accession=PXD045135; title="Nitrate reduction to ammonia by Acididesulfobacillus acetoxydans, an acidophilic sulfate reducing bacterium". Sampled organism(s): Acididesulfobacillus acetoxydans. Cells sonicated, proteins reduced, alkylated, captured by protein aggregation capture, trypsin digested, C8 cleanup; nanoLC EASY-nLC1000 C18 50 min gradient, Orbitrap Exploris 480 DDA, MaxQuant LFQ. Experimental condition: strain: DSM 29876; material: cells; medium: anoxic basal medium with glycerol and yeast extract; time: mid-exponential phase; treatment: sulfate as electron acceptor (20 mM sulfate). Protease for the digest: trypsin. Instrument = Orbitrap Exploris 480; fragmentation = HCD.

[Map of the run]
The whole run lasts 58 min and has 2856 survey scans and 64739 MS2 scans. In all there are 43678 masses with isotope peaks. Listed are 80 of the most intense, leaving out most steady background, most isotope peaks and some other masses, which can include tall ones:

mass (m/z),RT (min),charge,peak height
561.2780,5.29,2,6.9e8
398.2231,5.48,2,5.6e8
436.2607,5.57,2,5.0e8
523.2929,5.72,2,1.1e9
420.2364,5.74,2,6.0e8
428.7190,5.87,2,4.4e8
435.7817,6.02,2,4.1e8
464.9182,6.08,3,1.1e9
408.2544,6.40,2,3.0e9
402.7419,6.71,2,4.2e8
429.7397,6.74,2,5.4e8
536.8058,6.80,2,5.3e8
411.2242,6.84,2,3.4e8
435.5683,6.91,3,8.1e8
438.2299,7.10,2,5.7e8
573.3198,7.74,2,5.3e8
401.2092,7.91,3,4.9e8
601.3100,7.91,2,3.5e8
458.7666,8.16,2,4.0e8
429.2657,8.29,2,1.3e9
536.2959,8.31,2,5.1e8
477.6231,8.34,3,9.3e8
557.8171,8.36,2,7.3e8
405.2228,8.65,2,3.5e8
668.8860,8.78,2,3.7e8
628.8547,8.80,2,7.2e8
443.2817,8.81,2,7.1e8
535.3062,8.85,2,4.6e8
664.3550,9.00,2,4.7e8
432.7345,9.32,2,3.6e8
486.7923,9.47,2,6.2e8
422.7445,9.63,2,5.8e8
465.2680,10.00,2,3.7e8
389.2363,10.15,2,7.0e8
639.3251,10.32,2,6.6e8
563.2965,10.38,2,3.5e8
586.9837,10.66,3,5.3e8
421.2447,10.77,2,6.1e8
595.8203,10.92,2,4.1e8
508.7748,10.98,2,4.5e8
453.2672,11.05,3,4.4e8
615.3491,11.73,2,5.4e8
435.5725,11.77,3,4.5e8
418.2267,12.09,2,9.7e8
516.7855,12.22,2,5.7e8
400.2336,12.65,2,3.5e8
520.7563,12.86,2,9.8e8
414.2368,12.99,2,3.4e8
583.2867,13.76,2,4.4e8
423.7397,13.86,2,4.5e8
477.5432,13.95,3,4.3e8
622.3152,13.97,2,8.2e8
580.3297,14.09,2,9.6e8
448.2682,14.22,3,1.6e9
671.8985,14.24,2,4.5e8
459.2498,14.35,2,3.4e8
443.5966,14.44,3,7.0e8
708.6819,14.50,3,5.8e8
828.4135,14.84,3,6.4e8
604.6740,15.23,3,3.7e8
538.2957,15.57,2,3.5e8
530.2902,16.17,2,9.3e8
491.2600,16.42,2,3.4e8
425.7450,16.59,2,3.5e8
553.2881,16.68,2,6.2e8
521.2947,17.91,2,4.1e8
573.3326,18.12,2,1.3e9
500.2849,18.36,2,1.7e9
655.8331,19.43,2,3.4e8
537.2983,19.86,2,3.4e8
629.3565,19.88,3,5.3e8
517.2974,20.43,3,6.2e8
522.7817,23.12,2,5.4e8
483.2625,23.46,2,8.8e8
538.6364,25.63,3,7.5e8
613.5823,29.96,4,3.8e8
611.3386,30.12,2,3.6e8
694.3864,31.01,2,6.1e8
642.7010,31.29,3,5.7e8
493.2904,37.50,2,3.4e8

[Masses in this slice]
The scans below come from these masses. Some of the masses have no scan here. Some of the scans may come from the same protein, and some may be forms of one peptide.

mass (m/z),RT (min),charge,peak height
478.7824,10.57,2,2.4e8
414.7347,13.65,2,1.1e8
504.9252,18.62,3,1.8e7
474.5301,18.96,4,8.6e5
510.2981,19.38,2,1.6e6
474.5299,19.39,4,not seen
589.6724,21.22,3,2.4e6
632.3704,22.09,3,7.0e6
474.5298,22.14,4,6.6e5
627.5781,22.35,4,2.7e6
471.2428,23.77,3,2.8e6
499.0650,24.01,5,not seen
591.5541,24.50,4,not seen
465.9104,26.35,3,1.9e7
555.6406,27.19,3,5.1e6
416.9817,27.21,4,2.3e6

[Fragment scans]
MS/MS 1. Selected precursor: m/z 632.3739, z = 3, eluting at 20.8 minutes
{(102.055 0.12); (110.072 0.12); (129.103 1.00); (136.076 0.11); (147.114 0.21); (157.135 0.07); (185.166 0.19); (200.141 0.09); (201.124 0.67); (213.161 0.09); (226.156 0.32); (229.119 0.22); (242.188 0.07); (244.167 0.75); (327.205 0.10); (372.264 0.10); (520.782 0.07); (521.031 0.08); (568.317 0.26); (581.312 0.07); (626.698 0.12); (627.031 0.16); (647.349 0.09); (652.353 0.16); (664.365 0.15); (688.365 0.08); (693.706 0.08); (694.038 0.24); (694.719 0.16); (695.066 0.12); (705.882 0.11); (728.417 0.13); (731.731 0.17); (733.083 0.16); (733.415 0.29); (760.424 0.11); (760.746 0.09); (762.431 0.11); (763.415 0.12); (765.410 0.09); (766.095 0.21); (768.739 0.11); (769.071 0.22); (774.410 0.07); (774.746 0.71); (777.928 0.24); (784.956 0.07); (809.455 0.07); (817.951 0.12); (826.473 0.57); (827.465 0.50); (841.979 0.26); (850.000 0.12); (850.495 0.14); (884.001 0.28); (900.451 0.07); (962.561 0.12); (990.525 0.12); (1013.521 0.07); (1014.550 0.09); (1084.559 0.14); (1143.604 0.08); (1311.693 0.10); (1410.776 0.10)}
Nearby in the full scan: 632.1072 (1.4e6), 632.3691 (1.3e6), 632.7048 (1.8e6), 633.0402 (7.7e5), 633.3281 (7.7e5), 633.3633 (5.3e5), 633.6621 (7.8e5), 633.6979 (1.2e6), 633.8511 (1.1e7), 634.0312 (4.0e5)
Fragment matches: 147.114 = y1+, 244.167 = y2+, 652.353 = y5+, 1014.550 = y8+, 1143.604 = y9+, 664.365 = y11++, 777.928 = y13++, 827.465 = y14++, 884.001 = y15++, 242.188 = b2+, 826.473 = b14++, 129.103 = y1-H2O+, 226.156 = y2-H2O+, 817.951 = b14-NH3++, 626.698 = precursor-NH3+++, 327.205 = internal LVN, 102.055 = imm(E), 110.072 = imm(H), 136.076 = imm(Y), 627.031 = precursor-NH3+++ isotope
Proposed sequence: KLVNIAIEAYKHRDPK
Est. probability: 99%
Source protein: Carbon monoxide dehydrogenase (DEACI_1305, A0A8S0WZ83)

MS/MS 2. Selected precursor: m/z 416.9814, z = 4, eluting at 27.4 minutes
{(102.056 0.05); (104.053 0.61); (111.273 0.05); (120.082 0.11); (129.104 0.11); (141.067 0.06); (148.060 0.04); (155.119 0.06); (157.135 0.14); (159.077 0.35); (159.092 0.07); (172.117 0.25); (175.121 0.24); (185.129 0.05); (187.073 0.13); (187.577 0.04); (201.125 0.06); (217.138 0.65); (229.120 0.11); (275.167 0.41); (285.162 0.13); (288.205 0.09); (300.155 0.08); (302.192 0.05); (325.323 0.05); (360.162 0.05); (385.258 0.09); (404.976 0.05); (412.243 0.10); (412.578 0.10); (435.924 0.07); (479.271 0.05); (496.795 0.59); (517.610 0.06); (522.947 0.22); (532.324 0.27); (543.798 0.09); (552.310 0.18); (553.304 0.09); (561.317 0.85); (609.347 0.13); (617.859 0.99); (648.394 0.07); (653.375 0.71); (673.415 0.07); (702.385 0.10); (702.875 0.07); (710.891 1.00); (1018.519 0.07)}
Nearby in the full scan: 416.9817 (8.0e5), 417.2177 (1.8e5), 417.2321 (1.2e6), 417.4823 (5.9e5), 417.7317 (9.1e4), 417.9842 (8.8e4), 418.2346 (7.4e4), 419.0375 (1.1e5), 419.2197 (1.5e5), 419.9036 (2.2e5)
Fragment matches: 175.121 = y1+, 288.205 = y2+, 673.415 = y5+, 496.795 = y7++, 561.317 = y8++, 617.859 = y9++, 412.243 = y9+++, 653.375 = y10++, 435.924 = y10+++, 710.891 = y11++, 360.162 = b3+, 552.310 = y8-H2O++, 609.347 = y9-NH3++, 702.385 = y11-NH3++, 217.138 = a2+, 157.135 = internal AL-CO, 159.077 = internal DA-CO, 185.129 = internal AL, 187.073 = internal DA, 201.125 = internal ID-CO, 229.120 = internal ID, 300.155 = internal IDA, 102.056 = imm(E), 104.053 = imm(M), 159.092 = imm(W), 412.578 = y9+++ isotope
Proposed sequence: MIDALEYRAWKLR
Est. probability: 99%
Source protein: Carbon monoxide dehydrogenase (DEACI_1305, A0A8S0WZ83)

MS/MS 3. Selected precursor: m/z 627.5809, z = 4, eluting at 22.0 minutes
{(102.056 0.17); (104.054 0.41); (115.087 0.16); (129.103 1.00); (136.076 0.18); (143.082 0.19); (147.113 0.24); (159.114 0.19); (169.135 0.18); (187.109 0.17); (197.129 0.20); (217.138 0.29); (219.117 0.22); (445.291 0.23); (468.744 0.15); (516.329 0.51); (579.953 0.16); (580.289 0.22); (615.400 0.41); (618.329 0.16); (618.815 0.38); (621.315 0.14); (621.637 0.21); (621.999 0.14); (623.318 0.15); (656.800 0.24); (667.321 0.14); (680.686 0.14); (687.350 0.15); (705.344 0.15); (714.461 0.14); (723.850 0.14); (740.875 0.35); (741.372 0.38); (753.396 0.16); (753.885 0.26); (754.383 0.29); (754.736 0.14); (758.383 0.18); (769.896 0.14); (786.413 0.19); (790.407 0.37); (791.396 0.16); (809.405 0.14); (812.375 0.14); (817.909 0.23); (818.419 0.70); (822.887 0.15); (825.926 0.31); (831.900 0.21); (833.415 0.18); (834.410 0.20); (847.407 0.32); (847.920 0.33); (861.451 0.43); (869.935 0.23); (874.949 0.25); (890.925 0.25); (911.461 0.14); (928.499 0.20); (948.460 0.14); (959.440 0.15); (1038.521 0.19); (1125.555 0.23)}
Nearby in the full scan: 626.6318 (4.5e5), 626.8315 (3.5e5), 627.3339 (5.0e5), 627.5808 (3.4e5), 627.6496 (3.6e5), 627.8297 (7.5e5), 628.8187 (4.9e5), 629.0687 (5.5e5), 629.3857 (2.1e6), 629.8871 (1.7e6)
Fragment matches: 147.113 = y1+, 445.291 = y4+, 516.329 = y5+, 615.400 = y6+, 714.461 = y7+, 754.383 = y21+++, 667.321 = b12++, 723.850 = b13++, 831.900 = b15++, 129.103 = y1-H2O+, 758.383 = b14-H2O++, 822.887 = b15-H2O++, 219.117 = a2+, 623.318 = precursor-NH3++++, 102.056 = imm(E), 104.054 = imm(M)
Proposed sequence: M(+15.99)VNIAM(+15.99)HGHNPVLSEMVVAAARK
Est. probability: 70%
Also possible: MVNIAM(+15.99)HGHNPVLSEM(+15.99)VVAAARK - 10%; M(+15.99)VNIAMHGHNPVLSEM(+15.99)VVAAARK - 5%
Source protein: Carbon monoxide dehydrogenase (DEACI_1305, A0A8S0WZ83)

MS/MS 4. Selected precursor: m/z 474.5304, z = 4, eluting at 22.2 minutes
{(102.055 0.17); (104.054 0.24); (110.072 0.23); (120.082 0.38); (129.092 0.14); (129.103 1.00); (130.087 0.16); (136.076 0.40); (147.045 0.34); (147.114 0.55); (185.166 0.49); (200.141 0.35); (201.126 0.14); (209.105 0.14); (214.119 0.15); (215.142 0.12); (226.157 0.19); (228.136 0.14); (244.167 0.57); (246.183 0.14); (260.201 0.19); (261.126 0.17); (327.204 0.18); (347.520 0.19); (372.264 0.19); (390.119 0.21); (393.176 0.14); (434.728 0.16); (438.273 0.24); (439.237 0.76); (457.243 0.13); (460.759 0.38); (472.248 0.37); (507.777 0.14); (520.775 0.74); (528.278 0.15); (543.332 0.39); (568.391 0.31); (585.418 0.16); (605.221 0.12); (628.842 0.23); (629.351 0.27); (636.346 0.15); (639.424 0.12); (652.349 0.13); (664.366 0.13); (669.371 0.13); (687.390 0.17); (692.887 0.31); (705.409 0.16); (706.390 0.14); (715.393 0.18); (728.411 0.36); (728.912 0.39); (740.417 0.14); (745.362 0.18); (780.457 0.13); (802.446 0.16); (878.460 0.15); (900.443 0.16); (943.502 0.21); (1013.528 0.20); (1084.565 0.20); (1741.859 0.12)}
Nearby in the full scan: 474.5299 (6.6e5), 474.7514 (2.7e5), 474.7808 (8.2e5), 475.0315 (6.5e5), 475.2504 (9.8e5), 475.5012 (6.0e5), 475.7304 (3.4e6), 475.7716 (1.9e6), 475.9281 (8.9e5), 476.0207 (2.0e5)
Same neutral mass as scan 1, at another charge. Shared peaks include scan 1's y1+, y2+, y5+ and y11++.
Fragment matches: 147.114 = y1+, 244.167 = y2+, 652.349 = y5+, 780.457 = y6+, 943.502 = y7+, 507.777 = y8++, 628.842 = y10++, 664.366 = y11++, 568.391 = b5+, 639.424 = b6+, 129.103 = y1-H2O+, 130.087 = y1-NH3+, 226.157 = y2-H2O+, 438.273 = b4-NH3+, 327.204 = internal LVN, 102.055 = imm(E), 110.072 = imm(H), 136.076 = imm(Y)
Proposed sequence: KLVNIAIEAYKHRDPK
Est. probability: 99%
Source protein: Carbon monoxide dehydrogenase (DEACI_1305, A0A8S0WZ83)

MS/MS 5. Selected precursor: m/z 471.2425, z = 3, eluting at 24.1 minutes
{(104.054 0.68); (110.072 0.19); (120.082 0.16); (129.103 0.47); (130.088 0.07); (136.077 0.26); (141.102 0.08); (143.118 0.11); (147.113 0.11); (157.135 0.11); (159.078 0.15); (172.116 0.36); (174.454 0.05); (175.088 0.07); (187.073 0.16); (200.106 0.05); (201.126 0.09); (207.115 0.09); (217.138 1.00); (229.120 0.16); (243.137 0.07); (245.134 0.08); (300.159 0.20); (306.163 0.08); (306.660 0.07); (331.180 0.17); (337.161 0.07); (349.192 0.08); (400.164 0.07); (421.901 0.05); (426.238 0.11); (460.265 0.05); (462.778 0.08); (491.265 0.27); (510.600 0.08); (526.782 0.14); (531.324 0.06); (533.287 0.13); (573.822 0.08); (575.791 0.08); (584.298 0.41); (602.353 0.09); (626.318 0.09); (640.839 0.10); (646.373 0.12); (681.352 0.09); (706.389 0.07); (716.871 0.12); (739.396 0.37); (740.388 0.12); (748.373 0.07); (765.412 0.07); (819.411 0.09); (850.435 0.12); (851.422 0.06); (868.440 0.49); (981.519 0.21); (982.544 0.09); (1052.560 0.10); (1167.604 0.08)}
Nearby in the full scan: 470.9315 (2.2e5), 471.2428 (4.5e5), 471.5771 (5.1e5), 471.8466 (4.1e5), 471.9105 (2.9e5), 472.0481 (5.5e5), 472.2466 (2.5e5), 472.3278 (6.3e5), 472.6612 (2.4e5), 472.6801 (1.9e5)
Compared with scan 2, the neutral mass is about 253.19 Da lighter. Shifted by that mass, divided by the ion's charge: that scan's y9++ to 491.265 (y7++ here), y10++ to 526.782 (y8++ here), y11++ to 584.298 (y9++ here).
Fragment matches: 147.113 = y1+, 349.192 = y2+, 739.396 = y5+, 868.440 = y6+, 981.519 = y7+, 491.265 = y7++, 1052.560 = y8+, 526.782 = y8++, 1167.604 = y9+, 584.298 = y9++, 640.839 = y10++, 245.134 = b2+, 129.103 = y1-H2O+, 130.088 = y1-NH3+, 331.180 = y2-H2O+, 850.435 = y6-H2O+, 851.422 = y6-NH3+, 575.791 = y9-NH3++, 217.138 = a2+, 159.078 = internal DA-CO, 187.073 = internal DA, 201.126 = internal ID-CO, 229.120 = internal ID, 243.137 = internal LE, 300.159 = internal IDA, 104.054 = imm(M), 136.077 = imm(Y)
Proposed sequence: MIDALEYRAW(+15.99)K
Est. probability: 90%
Source protein: Carbon monoxide dehydrogenase (DEACI_1305, A0A8S0WZ83)

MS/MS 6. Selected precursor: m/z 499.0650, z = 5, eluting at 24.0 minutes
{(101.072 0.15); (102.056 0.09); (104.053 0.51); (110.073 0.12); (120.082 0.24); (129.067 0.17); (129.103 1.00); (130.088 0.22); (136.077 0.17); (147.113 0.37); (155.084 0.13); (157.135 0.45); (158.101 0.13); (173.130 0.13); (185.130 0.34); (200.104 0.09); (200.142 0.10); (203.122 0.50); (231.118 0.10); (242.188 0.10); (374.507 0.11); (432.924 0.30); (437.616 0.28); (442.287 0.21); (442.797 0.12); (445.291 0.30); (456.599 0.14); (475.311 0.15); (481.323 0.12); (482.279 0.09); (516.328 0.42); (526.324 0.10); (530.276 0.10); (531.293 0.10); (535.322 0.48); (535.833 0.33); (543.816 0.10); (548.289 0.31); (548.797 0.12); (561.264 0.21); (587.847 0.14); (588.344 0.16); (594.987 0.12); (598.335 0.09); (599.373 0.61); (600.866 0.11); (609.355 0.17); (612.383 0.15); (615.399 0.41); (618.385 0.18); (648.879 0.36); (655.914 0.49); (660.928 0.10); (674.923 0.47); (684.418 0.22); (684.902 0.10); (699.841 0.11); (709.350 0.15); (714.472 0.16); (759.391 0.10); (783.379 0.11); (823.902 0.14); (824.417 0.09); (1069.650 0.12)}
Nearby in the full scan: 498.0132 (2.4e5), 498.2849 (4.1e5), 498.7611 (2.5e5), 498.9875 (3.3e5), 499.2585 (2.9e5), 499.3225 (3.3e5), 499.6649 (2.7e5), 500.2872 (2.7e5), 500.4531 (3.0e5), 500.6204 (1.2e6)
Fragment matches: 147.113 = y1+, 445.291 = y4+, 516.328 = y5+, 615.399 = y6+, 714.472 = y7+, 531.293 = y10++, 587.847 = y11++, 231.118 = b2+, 561.264 = b10++, 374.507 = b10+++, 759.391 = b14++, 823.902 = b15++, 129.103 = y1-H2O+, 130.088 = y1-NH3+, 203.122 = a2+, 102.056 = imm(E), 104.053 = imm(M), 110.073 = imm(H), 588.344 = y11++ isotope
Proposed sequence: MVNIAM(+15.99)HGHNPVLSEMVVAAARK
Est. probability: 85%
Source protein: Carbon monoxide dehydrogenase (DEACI_1305, A0A8S0WZ83)

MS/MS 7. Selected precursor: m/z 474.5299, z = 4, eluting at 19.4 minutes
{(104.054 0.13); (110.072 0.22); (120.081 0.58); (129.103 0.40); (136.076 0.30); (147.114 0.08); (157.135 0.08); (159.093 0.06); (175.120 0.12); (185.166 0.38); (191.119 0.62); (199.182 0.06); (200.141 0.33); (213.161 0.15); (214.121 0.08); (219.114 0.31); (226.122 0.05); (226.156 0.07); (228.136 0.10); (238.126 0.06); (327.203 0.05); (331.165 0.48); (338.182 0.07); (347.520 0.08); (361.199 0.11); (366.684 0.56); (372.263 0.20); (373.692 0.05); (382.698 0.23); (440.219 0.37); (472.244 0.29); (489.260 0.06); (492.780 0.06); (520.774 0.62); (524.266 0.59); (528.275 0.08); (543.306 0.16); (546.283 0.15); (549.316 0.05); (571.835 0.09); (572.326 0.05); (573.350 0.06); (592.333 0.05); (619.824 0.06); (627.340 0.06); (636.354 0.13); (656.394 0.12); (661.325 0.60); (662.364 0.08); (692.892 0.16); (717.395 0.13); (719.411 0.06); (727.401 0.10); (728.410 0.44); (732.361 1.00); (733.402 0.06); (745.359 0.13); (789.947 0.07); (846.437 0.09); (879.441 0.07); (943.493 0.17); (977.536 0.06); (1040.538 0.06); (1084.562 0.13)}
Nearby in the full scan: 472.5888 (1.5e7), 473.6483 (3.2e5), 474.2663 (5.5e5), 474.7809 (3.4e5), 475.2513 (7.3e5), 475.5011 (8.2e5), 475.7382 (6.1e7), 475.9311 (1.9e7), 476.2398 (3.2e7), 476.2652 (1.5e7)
Fragment matches: 147.114 = y1+, 372.263 = y3+, 571.835 = y9++, 636.354 = y10++, 692.892 = y11++, 728.410 = y12++, 213.161 = b2+, 327.203 = b3+, 129.103 = y1-H2O+, 627.340 = y10-H2O++, 719.411 = y12-H2O++, 549.316 = b10-H2O++, 185.166 = a2+, 110.072 = imm(H), 136.076 = imm(Y)
Proposed sequence: LVNIAIEAYKHRDPKK
Est. probability: 99%
Source protein: Carbon monoxide dehydrogenase (DEACI_1305, A0A8S0WZ83)
Probable second peptide in the scan: MALKDADLPPEGLDKER, 4+, precursor 475.25. Ions: 175.120 = y1+, 717.395 = y6+, 745.359 = b7+, 846.437 = y7+, 943.493 = y8+, 1040.538 = y9+

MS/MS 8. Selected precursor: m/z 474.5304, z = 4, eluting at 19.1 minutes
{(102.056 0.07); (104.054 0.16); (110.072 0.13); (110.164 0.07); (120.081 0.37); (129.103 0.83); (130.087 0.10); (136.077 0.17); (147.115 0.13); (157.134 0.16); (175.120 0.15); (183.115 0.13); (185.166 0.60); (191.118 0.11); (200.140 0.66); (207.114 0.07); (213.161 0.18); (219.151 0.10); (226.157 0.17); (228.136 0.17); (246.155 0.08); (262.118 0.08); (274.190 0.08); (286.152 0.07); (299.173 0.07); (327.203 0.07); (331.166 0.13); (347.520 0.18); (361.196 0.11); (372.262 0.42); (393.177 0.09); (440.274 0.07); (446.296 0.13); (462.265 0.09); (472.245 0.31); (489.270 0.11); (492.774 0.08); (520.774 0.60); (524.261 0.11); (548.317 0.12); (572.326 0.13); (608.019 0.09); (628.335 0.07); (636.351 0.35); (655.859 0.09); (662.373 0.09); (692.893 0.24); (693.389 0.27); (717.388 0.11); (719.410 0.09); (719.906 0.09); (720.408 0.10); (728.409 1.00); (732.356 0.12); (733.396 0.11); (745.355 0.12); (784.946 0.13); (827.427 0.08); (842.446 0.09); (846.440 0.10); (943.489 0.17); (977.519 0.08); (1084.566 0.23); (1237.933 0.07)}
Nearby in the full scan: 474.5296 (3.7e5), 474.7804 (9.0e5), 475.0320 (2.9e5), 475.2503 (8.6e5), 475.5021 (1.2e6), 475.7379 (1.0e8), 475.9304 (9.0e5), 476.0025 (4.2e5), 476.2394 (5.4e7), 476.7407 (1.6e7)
The same precursor as scan 7 and at about the same time. The peaks in common include scan 7's b2+, b3+, y1+, y3+, y10++, y11++ and y12++.
Fragment matches: 147.115 = y1+, 372.262 = y3+, 636.351 = y10++, 692.893 = y11++, 462.265 = y11+++, 728.409 = y12++, 784.946 = y13++, 213.161 = b2+, 327.203 = b3+, 129.103 = y1-H2O+, 130.087 = y1-NH3+, 719.410 = y12-H2O++, 719.906 = y12-NH3++, 185.166 = a2+, 299.173 = internal NIA, 102.056 = imm(E), 110.072 = imm(H), 136.077 = imm(Y), 693.389 = y11++ isotope, 720.408 = y12-NH3++ isotope
Proposed sequence: LVNIAIEAYKHRDPKK
Est. probability: 90%
Source protein: Carbon monoxide dehydrogenase (DEACI_1305, A0A8S0WZ83)
Probable second peptide in the scan: MALKDADLPPEGLDKER, 4+, precursor 475.25. Ions: 175.120 = y1+, 717.388 = y6+, 745.355 = b7+, 846.440 = y7+, 943.489 = y8+

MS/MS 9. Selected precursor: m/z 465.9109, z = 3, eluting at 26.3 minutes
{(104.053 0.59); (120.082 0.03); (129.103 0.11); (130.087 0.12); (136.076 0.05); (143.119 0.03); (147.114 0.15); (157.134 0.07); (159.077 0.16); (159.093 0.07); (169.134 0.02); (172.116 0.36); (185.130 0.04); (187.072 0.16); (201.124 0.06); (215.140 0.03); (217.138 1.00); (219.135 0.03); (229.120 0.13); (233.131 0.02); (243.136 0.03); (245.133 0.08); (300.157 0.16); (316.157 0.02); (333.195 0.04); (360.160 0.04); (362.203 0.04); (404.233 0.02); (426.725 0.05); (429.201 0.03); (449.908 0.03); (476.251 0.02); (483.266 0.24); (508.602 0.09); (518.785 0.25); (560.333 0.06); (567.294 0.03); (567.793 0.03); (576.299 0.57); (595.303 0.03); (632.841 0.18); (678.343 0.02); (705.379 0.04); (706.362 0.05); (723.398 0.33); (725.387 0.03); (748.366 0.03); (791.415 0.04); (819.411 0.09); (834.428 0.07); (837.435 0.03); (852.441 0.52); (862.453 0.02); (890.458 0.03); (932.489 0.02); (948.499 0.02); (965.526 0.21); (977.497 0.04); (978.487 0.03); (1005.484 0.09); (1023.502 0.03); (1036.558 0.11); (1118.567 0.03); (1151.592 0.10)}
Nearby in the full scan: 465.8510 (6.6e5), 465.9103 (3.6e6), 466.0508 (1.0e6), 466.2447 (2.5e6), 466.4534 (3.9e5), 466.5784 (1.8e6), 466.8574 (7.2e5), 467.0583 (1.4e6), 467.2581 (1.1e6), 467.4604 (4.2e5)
Compared with scan 5, the neutral mass is about 15.99 Da lighter. Recurring here: scan 5's b2+ and y1+. Moved by the same mass, divided by the ion's charge: that scan's y2+ to 333.195, y5+ to 723.398, y6+ to 852.441, y7+ to 965.526, y7++ to 483.266.
Fragment matches: 147.114 = y1+, 333.195 = y2+, 404.233 = y3+, 560.333 = y4+, 723.398 = y5+, 362.203 = y5++, 852.441 = y6+, 426.725 = y6++, 965.526 = y7+, 483.266 = y7++, 1036.558 = y8+, 518.785 = y8++, 1151.592 = y9+, 576.299 = y9++, 632.841 = y10++, 245.133 = b2+, 360.160 = b3+, 129.103 = y1-H2O+, 130.087 = y1-NH3+, 834.428 = y6-H2O+, 948.499 = y7-NH3+, 567.294 = y9-H2O++, 217.138 = a2+, 157.134 = internal AL-CO, 159.077 = internal DA-CO, 185.130 = internal AL, 187.072 = internal DA, 201.124 = internal ID-CO, 215.140 = internal LE-CO, 229.120 = internal ID, 243.136 = internal LE, 300.157 = internal IDA, 429.201 = internal DALE, 104.053 = imm(M), 136.076 = imm(Y), 159.093 = imm(W), 567.793 = y9-H2O++ isotope
Proposed sequence: MIDALEYRAWK
Est. probability: 99%
Source protein: Carbon monoxide dehydrogenase (DEACI_1305, A0A8S0WZ83)

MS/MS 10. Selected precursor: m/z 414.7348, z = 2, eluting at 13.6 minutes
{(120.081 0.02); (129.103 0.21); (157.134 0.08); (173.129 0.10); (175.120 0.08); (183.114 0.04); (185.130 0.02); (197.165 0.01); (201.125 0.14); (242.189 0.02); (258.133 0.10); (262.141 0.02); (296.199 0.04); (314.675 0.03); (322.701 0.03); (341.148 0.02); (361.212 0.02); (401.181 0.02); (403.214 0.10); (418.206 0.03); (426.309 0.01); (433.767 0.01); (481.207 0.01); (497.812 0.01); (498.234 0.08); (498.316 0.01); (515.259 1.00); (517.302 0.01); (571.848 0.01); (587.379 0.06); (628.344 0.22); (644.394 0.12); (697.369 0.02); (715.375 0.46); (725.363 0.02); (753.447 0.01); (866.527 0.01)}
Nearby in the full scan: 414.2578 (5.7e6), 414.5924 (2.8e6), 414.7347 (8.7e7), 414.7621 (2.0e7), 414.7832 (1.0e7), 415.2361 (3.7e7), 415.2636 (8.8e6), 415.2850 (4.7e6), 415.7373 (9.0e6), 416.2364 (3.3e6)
Fragment matches: 175.120 = y1+, 418.206 = y3+, 515.259 = y4+, 258.133 = y4++, 628.344 = y5+, 314.675 = y5++, 715.375 = y6+, 201.125 = b2+, 401.181 = y3-NH3+, 498.234 = y4-NH3+, 697.369 = y6-H2O+, 183.114 = b2-H2O+, 296.199 = b3-H2O+, 173.129 = a2+, 341.148 = internal PNE
Proposed sequence: ISIPNER
Est. probability: 98%
Source protein: Carbon monoxide dehydrogenase (DEACI_1305, A0A8S0WZ83)

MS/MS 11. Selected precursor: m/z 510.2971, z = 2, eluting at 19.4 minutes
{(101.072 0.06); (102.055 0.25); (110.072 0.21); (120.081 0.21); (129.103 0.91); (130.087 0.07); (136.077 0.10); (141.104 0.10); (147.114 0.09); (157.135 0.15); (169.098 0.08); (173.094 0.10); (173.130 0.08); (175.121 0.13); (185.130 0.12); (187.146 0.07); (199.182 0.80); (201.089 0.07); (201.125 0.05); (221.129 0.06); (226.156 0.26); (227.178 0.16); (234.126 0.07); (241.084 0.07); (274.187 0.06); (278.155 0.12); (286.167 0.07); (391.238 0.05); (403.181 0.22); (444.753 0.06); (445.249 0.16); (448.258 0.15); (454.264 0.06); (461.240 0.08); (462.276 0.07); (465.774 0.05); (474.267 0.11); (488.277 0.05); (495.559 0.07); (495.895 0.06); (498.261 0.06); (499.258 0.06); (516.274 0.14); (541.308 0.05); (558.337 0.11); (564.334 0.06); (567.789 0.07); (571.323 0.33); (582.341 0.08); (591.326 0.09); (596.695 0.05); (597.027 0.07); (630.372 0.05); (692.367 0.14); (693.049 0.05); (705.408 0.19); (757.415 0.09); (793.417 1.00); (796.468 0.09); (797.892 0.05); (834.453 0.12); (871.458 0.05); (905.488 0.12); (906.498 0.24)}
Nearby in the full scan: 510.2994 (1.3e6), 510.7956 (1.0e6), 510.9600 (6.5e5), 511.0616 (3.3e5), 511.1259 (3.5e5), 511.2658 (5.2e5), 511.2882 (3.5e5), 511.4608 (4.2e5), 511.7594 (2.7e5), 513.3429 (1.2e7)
Fragment matches: 147.114 = y1+, 278.155 = y2+, 391.238 = y3+, 462.276 = y4+, 591.326 = y5+, 692.367 = y6+, 793.417 = y7+, 906.498 = y8+, 227.178 = b2+, 129.103 = y1-H2O+, 130.087 = y1-NH3+, 445.249 = y4-NH3+, 444.753 = y8-H2O++, 199.182 = a2+, 102.055 = imm(E)
Proposed sequence: IITTEAIMK
Est. probability: 99%
Source protein: Carbon monoxide dehydrogenase (DEACI_1305, A0A8S0WZ83)

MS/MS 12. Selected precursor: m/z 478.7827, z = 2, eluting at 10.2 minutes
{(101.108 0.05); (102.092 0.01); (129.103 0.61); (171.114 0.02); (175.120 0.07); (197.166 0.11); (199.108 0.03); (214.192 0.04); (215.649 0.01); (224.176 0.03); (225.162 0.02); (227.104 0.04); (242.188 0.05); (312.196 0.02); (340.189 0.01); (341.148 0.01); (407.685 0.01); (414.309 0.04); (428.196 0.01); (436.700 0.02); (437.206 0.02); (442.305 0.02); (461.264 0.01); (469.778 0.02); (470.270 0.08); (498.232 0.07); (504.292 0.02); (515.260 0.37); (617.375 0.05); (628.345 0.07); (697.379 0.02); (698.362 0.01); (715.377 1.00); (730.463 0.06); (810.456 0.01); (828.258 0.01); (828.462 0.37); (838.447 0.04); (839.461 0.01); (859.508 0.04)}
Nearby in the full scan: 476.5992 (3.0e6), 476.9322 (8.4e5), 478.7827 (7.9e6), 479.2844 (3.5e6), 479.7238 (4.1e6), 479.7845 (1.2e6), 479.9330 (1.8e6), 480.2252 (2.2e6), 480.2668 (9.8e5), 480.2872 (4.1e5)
Relative to scan 10, this peptide measures about 128.10 Da heavier. Shared peaks include scan 10's y1+, y4+, y5+ and y6+.
Fragment matches: 175.120 = y1+, 515.260 = y4+, 628.345 = y5+, 715.377 = y6+, 828.462 = y7+, 242.188 = b2+, 442.305 = b4+, 498.232 = y4-NH3+, 810.456 = y7-H2O+, 224.176 = b2-H2O+, 225.162 = b2-NH3+, 312.196 = b3-NH3+, 101.108 = a1+, 214.192 = a2+, 414.309 = a4+, 469.778 = precursor-H2O++, 470.270 = precursor-NH3++, 341.148 = internal PNE
Proposed sequence: KISIPNER
Est. probability: 99%
Source protein: Carbon monoxide dehydrogenase (DEACI_1305, A0A8S0WZ83)

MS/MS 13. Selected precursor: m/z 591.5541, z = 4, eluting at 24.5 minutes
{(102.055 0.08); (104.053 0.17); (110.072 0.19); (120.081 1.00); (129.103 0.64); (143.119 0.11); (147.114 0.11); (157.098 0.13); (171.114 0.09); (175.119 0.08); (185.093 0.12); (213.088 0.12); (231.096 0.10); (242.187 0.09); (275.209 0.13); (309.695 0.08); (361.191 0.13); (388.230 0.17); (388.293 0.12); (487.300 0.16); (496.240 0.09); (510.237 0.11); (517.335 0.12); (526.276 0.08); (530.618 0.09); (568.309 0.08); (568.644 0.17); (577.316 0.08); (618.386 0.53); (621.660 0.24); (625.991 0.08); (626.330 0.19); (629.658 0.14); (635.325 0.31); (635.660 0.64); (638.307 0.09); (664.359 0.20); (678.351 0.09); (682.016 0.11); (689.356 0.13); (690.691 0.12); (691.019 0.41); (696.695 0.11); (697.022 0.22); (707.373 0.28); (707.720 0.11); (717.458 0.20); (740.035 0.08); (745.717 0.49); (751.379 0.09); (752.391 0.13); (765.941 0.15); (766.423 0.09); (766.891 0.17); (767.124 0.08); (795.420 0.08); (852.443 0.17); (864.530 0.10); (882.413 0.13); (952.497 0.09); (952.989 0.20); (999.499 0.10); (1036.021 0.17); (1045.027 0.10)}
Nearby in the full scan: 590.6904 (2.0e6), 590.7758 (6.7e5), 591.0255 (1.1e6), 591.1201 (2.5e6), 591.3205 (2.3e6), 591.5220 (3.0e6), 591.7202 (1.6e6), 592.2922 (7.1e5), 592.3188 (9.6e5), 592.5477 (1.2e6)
Fragment matches: 175.119 = y1+, 388.230 = y4+, 487.300 = y5+, 852.443 = y16++, 496.240 = b9++, 751.379 = b14++, 678.351 = y13-NH3++, 102.055 = imm(E), 104.053 = imm(M), 110.072 = imm(H)
Proposed sequence: MVNIAMHGHNPVLSEM(+15.99)VVAAAR
Est. probability: 90%
Source protein: Carbon monoxide dehydrogenase (DEACI_1305, A0A8S0WZ83)

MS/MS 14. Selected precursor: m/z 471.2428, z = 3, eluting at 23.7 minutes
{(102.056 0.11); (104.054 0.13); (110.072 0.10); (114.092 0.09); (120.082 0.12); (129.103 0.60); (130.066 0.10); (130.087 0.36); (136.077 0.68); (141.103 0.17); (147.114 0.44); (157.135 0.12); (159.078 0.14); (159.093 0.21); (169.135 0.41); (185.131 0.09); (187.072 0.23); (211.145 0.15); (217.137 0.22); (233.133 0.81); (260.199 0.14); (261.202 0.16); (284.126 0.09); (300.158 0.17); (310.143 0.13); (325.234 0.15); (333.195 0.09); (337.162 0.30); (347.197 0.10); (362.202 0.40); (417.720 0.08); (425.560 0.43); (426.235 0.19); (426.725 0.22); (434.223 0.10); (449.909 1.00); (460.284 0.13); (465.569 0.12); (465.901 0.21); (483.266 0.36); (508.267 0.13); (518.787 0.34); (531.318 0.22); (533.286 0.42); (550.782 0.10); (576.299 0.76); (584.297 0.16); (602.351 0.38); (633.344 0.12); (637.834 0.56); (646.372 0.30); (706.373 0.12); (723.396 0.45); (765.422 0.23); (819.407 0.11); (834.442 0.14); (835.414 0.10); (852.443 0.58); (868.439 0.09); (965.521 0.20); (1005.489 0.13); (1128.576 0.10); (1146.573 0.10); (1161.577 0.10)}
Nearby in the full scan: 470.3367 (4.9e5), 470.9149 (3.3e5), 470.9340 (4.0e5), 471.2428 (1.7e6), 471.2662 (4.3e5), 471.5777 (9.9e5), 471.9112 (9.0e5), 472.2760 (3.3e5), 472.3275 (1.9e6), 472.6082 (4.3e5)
Compared with scan 9, the neutral mass is about 16.00 Da heavier. Recurring here: that scan's y5+, y5++, y6+, y6++, y7+, y7++, y8++ and y9++.
Fragment matches: 147.114 = y1+, 333.195 = y2+, 723.396 = y5+, 362.202 = y5++, 852.443 = y6+, 426.725 = y6++, 965.521 = y7+, 483.266 = y7++, 518.787 = y8++, 576.299 = y9++, 129.103 = y1-H2O+, 130.087 = y1-NH3+, 706.373 = y5-NH3+, 834.442 = y6-H2O+, 835.414 = y6-NH3+, 417.720 = y6-H2O++, 233.133 = a2+, 449.909 = precursor-CH4SO+++, 465.569 = precursor-NH3+++, 157.135 = internal AL-CO, 159.078 = internal DA-CO, 185.131 = internal AL, 187.072 = internal DA, 300.158 = internal IDA, 102.056 = imm(E), 104.054 = imm(M), 136.077 = imm(Y), 159.093 = imm(W), 465.901 = precursor-NH3+++ isotope
Proposed sequence: M(+15.99)IDALEYRAWK
Est. probability: 99%
Source protein: Carbon monoxide dehydrogenase (DEACI_1305, A0A8S0WZ83)
Probable second peptide in the scan: GHAAPVLYAALAEK, 3+, precursor 470.93. Ions: 337.162 = b4+, 347.197 = y3+, 531.318 = y5+, 533.286 = b6+, 602.351 = y6+, 646.372 = b7+, 765.422 = y7+

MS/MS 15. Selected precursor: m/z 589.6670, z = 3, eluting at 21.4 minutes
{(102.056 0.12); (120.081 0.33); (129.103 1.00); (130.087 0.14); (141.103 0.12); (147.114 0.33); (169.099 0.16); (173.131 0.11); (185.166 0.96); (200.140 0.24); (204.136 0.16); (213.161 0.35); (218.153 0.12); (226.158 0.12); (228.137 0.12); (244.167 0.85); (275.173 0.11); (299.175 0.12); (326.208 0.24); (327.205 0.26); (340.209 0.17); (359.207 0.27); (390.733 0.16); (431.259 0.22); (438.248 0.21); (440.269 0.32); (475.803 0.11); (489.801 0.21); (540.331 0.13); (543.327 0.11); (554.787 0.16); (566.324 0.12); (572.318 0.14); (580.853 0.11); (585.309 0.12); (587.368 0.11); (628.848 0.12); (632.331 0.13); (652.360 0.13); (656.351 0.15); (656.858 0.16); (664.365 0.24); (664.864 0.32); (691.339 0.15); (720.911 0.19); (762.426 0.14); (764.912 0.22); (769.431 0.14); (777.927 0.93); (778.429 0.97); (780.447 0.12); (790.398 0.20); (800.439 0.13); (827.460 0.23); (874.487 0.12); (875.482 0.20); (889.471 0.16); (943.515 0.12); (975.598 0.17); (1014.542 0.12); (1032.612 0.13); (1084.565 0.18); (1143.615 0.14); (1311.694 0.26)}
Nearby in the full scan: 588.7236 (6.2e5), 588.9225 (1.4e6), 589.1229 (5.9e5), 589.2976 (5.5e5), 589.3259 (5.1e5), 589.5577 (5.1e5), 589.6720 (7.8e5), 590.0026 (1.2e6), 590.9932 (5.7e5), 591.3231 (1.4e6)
Compared with scan 7, the neutral mass is about 128.11 Da lighter. Shared peaks include scan 7's b2+, b3+ and y1+. Moved by the same mass, divided by the ion's charge: scan 7's y11++ to 628.848 (y10++ here), y12++ to 664.365 (y11++ here).
Fragment matches: 147.114 = y1+, 244.167 = y2+, 652.360 = y5+, 780.447 = y6+, 390.733 = y6++, 943.515 = y7+, 1014.542 = y8+, 628.848 = y10++, 664.365 = y11++, 720.911 = y12++, 777.927 = y13++, 827.460 = y14++, 213.161 = b2+, 327.205 = b3+, 762.426 = b13++, 129.103 = y1-H2O+, 130.087 = y1-NH3+, 226.158 = y2-H2O+, 185.166 = a2+, 299.175 = internal NIA, 102.056 = imm(E), 664.864 = y11++ isotope, 778.429 = y13++ isotope
Proposed sequence: LVNIAIEAYKHRDPK
Est. probability: 90%
Source protein: Carbon monoxide dehydrogenase (DEACI_1305, A0A8S0WZ83)

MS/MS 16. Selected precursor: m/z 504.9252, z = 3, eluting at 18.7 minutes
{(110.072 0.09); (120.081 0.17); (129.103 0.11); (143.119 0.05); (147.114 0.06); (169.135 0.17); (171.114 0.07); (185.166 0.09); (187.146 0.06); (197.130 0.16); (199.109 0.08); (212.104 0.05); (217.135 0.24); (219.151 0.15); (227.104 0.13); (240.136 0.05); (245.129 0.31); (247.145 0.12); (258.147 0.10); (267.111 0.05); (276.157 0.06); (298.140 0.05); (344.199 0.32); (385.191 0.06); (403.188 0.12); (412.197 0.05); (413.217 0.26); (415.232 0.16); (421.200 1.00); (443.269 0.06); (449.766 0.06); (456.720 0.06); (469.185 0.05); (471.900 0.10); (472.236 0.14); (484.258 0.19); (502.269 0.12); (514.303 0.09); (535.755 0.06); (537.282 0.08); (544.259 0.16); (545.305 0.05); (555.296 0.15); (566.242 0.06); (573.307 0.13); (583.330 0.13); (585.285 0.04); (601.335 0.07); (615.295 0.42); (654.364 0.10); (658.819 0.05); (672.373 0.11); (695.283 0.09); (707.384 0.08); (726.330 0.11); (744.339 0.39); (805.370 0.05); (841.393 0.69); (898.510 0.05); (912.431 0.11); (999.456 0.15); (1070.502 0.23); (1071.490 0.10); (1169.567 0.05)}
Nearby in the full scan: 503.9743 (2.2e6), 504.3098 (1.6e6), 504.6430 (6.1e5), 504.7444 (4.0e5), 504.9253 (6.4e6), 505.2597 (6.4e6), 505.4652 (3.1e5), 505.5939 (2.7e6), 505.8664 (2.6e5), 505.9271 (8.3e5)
Fragment matches: 147.114 = y1+, 276.157 = y2+, 413.217 = y3+, 544.259 = y4+, 615.295 = y5+, 744.339 = y6+, 841.393 = y7+, 421.200 = y7++, 912.431 = y8+, 456.720 = y8++, 999.456 = y9+, 1070.502 = y10+, 535.755 = y10++, 1169.567 = y11+, 585.285 = y11++, 658.819 = y12++, 471.900 = y13+++, 197.130 = b2+, 344.199 = b3+, 443.269 = b4+, 514.303 = b5+, 601.335 = b6+, 672.373 = b7+, 129.103 = y1-H2O+, 258.147 = y2-H2O+, 726.330 = y6-H2O+, 412.197 = y7-H2O++, 583.330 = b6-H2O+, 654.364 = b7-H2O+, 169.135 = a2+, 143.119 = internal VA-CO, 171.114 = internal VA, 199.109 = internal PE-CO, 217.135 = internal PF-CO, 219.151 = internal FV-CO, 227.104 = internal PE, 245.129 = internal PF, 247.145 = internal FV, 267.111 = internal HE, 298.140 = internal APE, 469.185 = internal EAMH, 502.269 = internal PFVAS, 566.242 = internal PEAMH, 573.307 = internal PFVASA, 695.283 = internal PEAMHE, 110.072 = imm(H), 120.081 = imm(F), 472.236 = y13+++ isotope
Proposed sequence: VPFVASAPEAMHEK
Est. probability: 98%
Source protein: Carbon monoxide dehydrogenase (DEACI_1305, A0A8S0WZ83)

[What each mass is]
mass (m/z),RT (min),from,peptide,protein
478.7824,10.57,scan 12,KISIPNER,Carbon monoxide dehydrogenase (A0A8S0WZ83)
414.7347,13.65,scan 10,ISIPNER,Carbon monoxide dehydrogenase (A0A8S0WZ83)
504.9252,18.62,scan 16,VPFVASAPEAMHEK,Carbon monoxide dehydrogenase (A0A8S0WZ83)
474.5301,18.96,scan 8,LVNIAIEAYKHRDPKK,Carbon monoxide dehydrogenase (A0A8S0WZ83)
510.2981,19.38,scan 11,IITTEAIMK,Carbon monoxide dehydrogenase (A0A8S0WZ83)
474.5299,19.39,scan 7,LVNIAIEAYKHRDPKK,Carbon monoxide dehydrogenase (A0A8S0WZ83)
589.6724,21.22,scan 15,LVNIAIEAYKHRDPK,Carbon monoxide dehydrogenase (A0A8S0WZ83)
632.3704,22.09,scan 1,KLVNIAIEAYKHRDPK,Carbon monoxide dehydrogenase (A0A8S0WZ83)
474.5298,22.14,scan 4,KLVNIAIEAYKHRDPK,Carbon monoxide dehydrogenase (A0A8S0WZ83)
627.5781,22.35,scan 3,M(+15.99)VNIAM(+15.99)HGHNPVLSEMVVAAARK (site uncertain),Carbon monoxide dehydrogenase (A0A8S0WZ83)
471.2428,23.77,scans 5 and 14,M(+15.99)IDALEYRAWK,Carbon monoxide dehydrogenase (A0A8S0WZ83)
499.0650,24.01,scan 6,MVNIAM(+15.99)HGHNPVLSEMVVAAARK,Carbon monoxide dehydrogenase (A0A8S0WZ83)
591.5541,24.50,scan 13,MVNIAMHGHNPVLSEM(+15.99)VVAAAR,Carbon monoxide dehydrogenase (A0A8S0WZ83)
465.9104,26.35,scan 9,MIDALEYRAWK,Carbon monoxide dehydrogenase (A0A8S0WZ83)
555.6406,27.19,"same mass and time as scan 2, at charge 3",MIDALEYRAWKLR,Carbon monoxide dehydrogenase (A0A8S0WZ83)
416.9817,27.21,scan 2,MIDALEYRAWKLR,Carbon monoxide dehydrogenase (A0A8S0WZ83)

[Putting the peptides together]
- Scans 1, 2, 3, 4, 5, 6, 7, 8, 9, 10, 11, 12, 13, 14, 15 and 16: 11 peptides of Carbon monoxide dehydrogenase (DEACI_1305, A0A8S0WZ83). These scans cover residues 274-296, 370-378, 398-421, 572-585 and 643-655 of its 672 residues.